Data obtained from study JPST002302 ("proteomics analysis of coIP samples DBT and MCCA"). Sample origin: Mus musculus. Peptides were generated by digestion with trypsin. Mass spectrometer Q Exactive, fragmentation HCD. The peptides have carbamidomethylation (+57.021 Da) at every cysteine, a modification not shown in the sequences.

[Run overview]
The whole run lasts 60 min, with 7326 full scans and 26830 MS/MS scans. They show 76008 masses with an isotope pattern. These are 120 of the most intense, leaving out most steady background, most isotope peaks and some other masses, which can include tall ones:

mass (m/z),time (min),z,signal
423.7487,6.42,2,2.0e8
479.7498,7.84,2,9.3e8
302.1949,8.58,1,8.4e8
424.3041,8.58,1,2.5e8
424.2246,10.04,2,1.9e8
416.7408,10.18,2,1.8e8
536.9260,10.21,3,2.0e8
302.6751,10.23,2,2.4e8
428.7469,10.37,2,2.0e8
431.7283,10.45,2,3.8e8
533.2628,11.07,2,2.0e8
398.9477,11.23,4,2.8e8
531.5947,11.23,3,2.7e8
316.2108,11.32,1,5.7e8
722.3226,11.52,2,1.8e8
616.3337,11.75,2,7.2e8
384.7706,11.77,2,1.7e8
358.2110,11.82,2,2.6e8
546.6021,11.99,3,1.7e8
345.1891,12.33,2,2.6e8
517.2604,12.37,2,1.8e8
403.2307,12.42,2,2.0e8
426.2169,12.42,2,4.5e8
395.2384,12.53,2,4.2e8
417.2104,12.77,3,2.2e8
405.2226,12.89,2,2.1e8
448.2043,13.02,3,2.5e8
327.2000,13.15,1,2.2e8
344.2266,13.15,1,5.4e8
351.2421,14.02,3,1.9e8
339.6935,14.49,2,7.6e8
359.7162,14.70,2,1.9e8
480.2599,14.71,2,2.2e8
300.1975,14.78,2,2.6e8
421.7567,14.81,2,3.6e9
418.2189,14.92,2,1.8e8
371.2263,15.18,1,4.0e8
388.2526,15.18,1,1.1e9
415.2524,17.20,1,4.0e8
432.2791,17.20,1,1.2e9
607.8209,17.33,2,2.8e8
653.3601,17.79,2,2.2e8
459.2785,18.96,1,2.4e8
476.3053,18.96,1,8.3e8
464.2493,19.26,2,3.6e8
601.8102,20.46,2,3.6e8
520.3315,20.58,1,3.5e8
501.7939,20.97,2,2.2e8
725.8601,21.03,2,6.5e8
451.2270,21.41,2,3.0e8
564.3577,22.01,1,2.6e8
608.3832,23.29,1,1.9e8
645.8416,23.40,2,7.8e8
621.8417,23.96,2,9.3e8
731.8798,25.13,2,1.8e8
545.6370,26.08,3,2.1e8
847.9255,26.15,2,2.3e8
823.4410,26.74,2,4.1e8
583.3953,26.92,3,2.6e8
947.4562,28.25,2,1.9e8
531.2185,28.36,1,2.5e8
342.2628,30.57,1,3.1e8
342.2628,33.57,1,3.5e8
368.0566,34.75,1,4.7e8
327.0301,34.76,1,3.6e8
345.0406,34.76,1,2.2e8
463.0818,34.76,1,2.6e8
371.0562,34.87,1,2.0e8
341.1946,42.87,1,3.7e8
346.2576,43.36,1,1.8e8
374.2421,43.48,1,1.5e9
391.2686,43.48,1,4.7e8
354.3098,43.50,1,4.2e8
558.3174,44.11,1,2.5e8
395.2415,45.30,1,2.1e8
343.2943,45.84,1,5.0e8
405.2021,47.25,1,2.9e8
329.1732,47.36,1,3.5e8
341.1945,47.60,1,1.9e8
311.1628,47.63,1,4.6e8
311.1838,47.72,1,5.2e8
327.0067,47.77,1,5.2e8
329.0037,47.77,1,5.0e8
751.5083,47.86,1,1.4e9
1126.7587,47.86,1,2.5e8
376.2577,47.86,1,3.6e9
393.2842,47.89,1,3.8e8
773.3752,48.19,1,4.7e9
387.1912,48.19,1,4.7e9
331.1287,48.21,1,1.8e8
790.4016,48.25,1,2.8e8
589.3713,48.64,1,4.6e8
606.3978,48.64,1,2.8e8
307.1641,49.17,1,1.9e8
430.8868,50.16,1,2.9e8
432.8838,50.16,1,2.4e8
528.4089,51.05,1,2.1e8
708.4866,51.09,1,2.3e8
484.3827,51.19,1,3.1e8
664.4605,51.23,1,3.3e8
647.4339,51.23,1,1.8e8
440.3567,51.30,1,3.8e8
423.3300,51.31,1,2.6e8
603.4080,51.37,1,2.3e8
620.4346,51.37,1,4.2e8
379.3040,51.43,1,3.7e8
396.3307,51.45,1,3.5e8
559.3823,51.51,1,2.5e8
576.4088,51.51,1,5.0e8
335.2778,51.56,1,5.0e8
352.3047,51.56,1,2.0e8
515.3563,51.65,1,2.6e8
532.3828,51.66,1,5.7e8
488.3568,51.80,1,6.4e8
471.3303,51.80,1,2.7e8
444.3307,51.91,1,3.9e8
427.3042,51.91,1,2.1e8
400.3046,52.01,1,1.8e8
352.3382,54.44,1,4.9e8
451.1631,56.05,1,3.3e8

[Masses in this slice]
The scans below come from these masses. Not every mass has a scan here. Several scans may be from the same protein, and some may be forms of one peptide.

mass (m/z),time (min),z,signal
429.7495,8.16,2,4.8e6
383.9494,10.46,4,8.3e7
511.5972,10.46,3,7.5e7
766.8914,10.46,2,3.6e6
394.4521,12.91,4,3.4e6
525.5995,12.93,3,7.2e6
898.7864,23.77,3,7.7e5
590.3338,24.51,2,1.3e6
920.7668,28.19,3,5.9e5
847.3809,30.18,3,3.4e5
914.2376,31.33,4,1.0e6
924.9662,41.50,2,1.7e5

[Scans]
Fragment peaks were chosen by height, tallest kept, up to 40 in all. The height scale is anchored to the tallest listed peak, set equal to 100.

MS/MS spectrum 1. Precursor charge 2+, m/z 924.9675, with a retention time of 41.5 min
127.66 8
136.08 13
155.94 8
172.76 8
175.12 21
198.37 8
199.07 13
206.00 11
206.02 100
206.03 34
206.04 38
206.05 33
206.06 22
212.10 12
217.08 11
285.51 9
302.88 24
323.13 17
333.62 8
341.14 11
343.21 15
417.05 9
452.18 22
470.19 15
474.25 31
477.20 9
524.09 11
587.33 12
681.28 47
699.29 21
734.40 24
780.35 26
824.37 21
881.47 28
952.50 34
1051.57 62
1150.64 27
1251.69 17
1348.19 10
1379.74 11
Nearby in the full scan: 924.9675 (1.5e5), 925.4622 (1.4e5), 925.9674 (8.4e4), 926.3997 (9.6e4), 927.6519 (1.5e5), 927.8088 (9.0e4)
Match: VN[Ammonia-loss]GSEQTVVAFFIMPAR
Est. probability: 70%
Protein: Glycogen [starch] synthase, muscle (Gys1, Q9Z1E4), if the peptide is right
Annotation: 175.12 [y1], 199.07 [internal SE-18], 217.08 [internal SE], 323.13 [b4-18], 341.14 [b4], 343.21 [y3], 452.18 [b5-18], 470.19 [b5], 474.25 [y4], 587.33 [y5], 681.28 [b7-18], 699.29 [b7], 734.40 [y6], 780.35 [b8-18], 881.47 [y7], 952.50 [y8], 1051.57 [y9], 1150.64 [y10], 1251.69 [y11], 1379.74 [y12]

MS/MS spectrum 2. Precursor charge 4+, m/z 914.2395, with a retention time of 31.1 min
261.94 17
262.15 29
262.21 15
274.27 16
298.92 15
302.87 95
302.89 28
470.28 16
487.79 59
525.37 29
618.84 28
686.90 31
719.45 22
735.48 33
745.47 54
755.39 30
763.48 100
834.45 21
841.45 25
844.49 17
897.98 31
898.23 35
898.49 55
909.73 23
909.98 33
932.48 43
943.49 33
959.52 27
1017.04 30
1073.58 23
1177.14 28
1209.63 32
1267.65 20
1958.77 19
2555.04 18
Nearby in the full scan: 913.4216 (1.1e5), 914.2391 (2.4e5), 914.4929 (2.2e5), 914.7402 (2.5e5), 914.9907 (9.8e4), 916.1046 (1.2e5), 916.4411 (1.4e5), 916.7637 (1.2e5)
Match: no peptide assigned

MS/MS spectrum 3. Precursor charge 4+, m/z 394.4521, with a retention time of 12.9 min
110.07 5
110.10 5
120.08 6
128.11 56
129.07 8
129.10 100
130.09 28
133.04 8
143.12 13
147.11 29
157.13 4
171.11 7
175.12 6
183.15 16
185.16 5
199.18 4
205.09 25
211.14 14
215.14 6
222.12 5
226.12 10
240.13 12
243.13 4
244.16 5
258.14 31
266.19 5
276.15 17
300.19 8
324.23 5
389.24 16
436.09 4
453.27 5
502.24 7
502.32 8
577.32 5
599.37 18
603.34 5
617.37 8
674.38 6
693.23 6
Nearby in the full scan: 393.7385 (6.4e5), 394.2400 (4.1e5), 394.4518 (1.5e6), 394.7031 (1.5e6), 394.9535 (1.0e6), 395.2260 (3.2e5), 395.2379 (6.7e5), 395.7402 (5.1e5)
Match: [Acetyl]-LKECCDKPLLEK
Est. probability: 65%
Alternative assignments: LK[Acetyl]ECCDKPLLEK (10%); LKECCDK[Acetyl]PLLEK (10%)
Protein: Albumin (ALB, P02769, Bos taurus), a common contaminant
Annotation for the first candidate: 128.11 [a1], 129.10 [y1-18], 130.09 [y1-17], 133.04 [imm. C(cam)], 147.11 [y1], 183.15 [internal PL-28], 211.14 [internal PL], 215.14 [internal LE-28], 243.13 [internal LE], 258.14 [y2-18], 266.19 [b2-18], 276.15 [y2], 300.19 [y5(2+)], 324.23 [internal PLL], 389.24 [y3], 436.09 [internal CCD], 453.27 [internal PLLE], 502.32 [y4], 599.37 [y5]

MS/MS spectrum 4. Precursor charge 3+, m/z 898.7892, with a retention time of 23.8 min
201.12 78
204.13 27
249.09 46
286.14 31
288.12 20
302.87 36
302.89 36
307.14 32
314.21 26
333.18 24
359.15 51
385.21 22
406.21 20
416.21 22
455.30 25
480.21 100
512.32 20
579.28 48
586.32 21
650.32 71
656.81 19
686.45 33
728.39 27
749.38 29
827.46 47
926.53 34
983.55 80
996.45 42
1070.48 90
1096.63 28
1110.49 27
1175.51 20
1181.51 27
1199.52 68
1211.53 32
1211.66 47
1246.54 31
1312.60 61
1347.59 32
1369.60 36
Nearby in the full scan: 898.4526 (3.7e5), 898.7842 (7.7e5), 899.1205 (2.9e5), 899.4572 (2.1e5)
Match: LATTQELLSPKSILEGSDEYLVCK
Est. probability: 60%
Protein: VH7183-DSP2-JH3-CH1 protein (VH7183-DSP2-JH3-CH1, Q65ZL8), if the peptide is right
Annotation: 307.14 [y2], 314.21 [internal LLS], 359.15 [internal TQE], 406.21 [y3], 656.81 [y11(2+)], 1070.48 [y9], 1181.51 [y10-18], 1199.52 [y10], 1312.60 [y11]

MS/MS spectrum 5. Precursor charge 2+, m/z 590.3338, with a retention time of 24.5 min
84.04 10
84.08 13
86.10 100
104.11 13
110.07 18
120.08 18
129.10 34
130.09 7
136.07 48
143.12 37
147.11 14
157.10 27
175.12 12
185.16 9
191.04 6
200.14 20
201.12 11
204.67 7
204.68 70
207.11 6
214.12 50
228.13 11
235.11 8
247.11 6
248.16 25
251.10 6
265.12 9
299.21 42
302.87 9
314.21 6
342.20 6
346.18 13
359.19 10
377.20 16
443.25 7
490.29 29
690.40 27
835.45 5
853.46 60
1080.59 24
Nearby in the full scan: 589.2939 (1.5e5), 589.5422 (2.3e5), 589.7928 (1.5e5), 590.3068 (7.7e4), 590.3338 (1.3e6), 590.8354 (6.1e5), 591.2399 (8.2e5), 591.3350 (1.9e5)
Match: VGGIYTVLQ[Deamidated]TK
Est. probability: 99%
Protein: Glycogen [starch] synthase, muscle (Gys1, Q9Z1E4)
Annotation: 84.08 [imm. K-17], 86.10 [imm. L/I], 129.10 [a2], 130.09 [y1-17], 136.07 [imm. Y], 147.11 [y1], 157.10 [b2], 201.12 [internal TV], 214.12 [b3], 228.13 [internal GGI], 247.11 [internal YT-18], 248.16 [y2], 265.12 [internal YT], 314.21 [internal TVL], 342.20 [internal VLQ[Deamidated]], 359.19 [y3-18], 377.20 [y3], 443.25 [internal TVLQ[Deamidated]], 490.29 [y4], 690.40 [y6], 835.45 [y7-18], 853.46 [y7], 1080.59 [y10]

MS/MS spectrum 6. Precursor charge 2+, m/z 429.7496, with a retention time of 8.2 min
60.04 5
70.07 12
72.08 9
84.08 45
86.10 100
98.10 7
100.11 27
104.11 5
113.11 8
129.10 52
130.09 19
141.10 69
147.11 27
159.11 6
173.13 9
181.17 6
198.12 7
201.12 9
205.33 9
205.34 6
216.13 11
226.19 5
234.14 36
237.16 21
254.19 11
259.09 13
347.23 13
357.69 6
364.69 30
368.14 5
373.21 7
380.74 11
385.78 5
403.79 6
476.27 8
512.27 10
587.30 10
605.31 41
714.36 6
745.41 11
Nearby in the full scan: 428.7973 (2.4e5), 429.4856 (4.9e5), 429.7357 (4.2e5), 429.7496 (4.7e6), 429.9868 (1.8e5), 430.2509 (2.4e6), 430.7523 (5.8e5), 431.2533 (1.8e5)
Match: SPVVELSK
Est. probability: 99%
Protein: Beta-adrenergic receptor kinase 1 (Grk2, Q99MK8)
Annotation: 60.04 [a1], 70.07 [imm. P], 72.08 [imm. V], 84.08 [imm. K-17], 86.10 [imm. L/I], 129.10 [y1-18], 130.09 [y1-17], 147.11 [y1], 216.13 [y2-18], 234.14 [y2], 347.23 [y3], 476.27 [y4], 512.27 [b5]

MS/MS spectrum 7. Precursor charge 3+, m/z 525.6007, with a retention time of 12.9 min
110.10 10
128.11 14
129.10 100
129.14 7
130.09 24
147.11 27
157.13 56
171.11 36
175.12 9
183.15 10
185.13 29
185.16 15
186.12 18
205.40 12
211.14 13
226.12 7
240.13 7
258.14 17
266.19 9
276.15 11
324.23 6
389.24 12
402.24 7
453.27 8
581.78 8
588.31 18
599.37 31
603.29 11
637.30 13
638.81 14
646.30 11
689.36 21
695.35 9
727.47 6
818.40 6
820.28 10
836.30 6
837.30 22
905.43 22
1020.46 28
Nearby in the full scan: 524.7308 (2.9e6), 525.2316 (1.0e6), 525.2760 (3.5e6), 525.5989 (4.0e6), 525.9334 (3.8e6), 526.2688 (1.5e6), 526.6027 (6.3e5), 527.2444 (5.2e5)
Match: [Acetyl]-LKECCDKPLLEK
Est. probability: 70%
Alternative assignments: LK[Acetyl]ECCDKPLLEK (30%)
Protein: Albumin (ALB, P02769, Bos taurus), a common contaminant
Annotation for the first candidate: 128.11 [a1], 129.10 [y1-18], 130.09 [y1-17], 147.11 [y1], 258.14 [y2-18], 266.19 [b2-18], 276.15 [y2], 324.23 [internal PLL], 389.24 [y3], 453.27 [internal PLLE], 581.78 [y9(2+)], 599.37 [y5], 637.30 [y10-18(2+)], 646.30 [y10(2+)], 727.47 [y6]
Likely also present: ALLAGKDSETGENIR, 3+, precursor 525.28. Ions: 175.12 [y1], 185.13 [b2], 402.24 [y3], 588.31 [y5], 689.36 [y6], 818.40 [y7], 905.43 [y8], 1020.46 [y9]

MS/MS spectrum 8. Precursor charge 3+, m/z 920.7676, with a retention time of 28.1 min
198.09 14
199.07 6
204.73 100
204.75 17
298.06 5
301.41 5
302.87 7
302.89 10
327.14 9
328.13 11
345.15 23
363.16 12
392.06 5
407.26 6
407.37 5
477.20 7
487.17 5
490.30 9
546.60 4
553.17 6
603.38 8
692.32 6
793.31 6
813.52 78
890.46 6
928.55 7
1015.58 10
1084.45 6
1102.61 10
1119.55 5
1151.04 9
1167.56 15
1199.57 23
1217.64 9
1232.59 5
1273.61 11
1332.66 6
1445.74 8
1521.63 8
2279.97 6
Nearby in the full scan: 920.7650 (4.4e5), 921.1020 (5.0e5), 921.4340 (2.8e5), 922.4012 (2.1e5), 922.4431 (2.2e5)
Match: QSFPPVCTHNM[Oxidation]LDDSSDPILTTIR
Est. probability: 90%
Protein: Glycogen [starch] synthase, muscle (Gys1, Q9Z1E4)
Annotation: 198.09 [b2-18], 199.07 [b2-17], 345.15 [b3-18], 363.16 [b3], 407.26 [y7(2+)], 490.30 [y4], 603.38 [y5], 692.32 [internal PPVCTH], 813.52 [y7], 928.55 [y8], 1015.58 [y9], 1102.61 [y10], 1151.04 [y20(2+)], 1167.56 [y21-64(2+)], 1199.57 [y21(2+)], 1217.64 [y11], 1332.66 [y12], 1445.74 [y13]

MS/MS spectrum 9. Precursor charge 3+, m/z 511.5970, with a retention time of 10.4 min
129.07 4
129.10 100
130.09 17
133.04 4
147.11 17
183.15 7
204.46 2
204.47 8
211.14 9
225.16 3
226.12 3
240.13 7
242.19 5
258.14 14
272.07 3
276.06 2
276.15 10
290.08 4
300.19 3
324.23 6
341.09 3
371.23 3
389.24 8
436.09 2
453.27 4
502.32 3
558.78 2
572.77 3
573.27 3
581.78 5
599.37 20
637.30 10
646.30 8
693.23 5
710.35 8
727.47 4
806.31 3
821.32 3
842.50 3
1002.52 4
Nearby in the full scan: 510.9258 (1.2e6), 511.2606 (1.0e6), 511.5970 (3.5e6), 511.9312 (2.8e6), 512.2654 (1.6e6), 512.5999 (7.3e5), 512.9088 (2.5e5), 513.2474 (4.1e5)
Match: LKECCDKPLLEK
Est. probability: 99%
Protein: Albumin (ALB, P02769, Bos taurus), a common contaminant
Annotation: 129.10 [y1-18], 130.09 [y1-17], 133.04 [imm. C(cam)], 147.11 [y1], 183.15 [internal PL-28], 211.14 [internal PL], 225.16 [b2-17], 242.19 [b2], 258.14 [y2-18], 272.07 [internal EC-18], 276.06 [internal CD], 276.15 [y2], 290.08 [internal EC], 300.19 [y5(2+)], 324.23 [internal PLL], 371.23 [b3], 389.24 [y3], 436.09 [internal CCD], 453.27 [internal PLLE], 502.32 [y4], 572.77 [b9(2+)], 573.27 [b9(2+)+i], 581.78 [y9(2+)], 599.37 [y5], 637.30 [y10-18(2+)], 646.30 [y10(2+)], 710.35 [y11(2+)], 727.47 [y6], 806.31 [b6], 842.50 [y7], 1002.52 [y8]

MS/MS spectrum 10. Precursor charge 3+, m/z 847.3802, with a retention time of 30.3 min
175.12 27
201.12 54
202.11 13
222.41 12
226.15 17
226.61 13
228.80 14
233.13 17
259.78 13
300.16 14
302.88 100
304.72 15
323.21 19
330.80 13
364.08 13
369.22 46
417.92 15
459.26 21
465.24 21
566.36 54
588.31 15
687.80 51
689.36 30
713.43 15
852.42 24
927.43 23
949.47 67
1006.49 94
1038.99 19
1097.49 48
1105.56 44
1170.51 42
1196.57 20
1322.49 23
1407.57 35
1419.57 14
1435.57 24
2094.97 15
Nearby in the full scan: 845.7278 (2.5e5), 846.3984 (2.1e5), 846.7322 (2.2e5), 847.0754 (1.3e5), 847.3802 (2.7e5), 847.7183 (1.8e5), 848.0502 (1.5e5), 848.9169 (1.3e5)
Match: VTGDEWGDNYYLVGPYTEQGVR, carrying a sodium ion in place of a proton (+21.982 Da) at an undetermined site
Est. probability: 40%
Protein: Glycogen [starch] synthase, muscle (Gys1, Q9Z1E4), if the peptide is right
Annotation: 175.12 [y1], 201.12 [b2], 459.26 [y4], 588.31 [y5], 689.36 [y6], 852.42 [y7], 949.47 [y8], 1006.49 [y9], 1105.56 [y10], 1170.51 [y20(2+)], 1322.49 [b11], 1407.57 [a12], 1435.57 [b12]

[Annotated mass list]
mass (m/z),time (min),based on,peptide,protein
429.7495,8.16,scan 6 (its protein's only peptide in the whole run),SPVVELSK,Grk2 (rests on one peptide)
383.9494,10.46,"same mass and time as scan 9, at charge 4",LKECCDKPLLEK,"ALB of Bos taurus, a contaminant"
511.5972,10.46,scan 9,LKECCDKPLLEK,"ALB of Bos taurus, a contaminant"
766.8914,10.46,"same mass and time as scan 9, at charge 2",LKECCDKPLLEK,"ALB of Bos taurus, a contaminant"
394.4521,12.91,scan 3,[Acetyl]-LKECCDKPLLEK (site uncertain),"ALB of Bos taurus, a contaminant"
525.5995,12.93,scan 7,[Acetyl]-LKECCDKPLLEK (site uncertain),"ALB of Bos taurus, a contaminant"
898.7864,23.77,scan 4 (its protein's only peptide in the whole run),LATTQELLSPKSILEGSDEYLVCK (uncertain),"VH7183-DSP2-JH3-CH1 protein (Q65ZL8), if the peptide is right (rests on one peptide)"
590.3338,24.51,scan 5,VGGIYTVLQ[Deamidated]TK,Gys1
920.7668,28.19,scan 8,QSFPPVCTHNM[Oxidation]LDDSSDPILTTIR,Gys1
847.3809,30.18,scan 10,VTGDEWGDNYYLVGPYTEQGVR with a sodium ion in place of a proton (+21.982 Da); the site is not settled (only a guess),"Gys1, if the peptide is right"
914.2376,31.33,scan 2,unknown,-
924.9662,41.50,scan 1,VN[Ammonia-loss]GSEQTVVAFFIMPAR (uncertain),"Gys1, if the peptide is right"

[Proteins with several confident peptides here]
- Scans 5 and 8: 2 peptides of Glycogen [starch] synthase, muscle (Gys1, Q9Z1E4). These scans cover residues 40-50 and 438-461 of its 738 residues. Scans 1 and 10 may belong here too.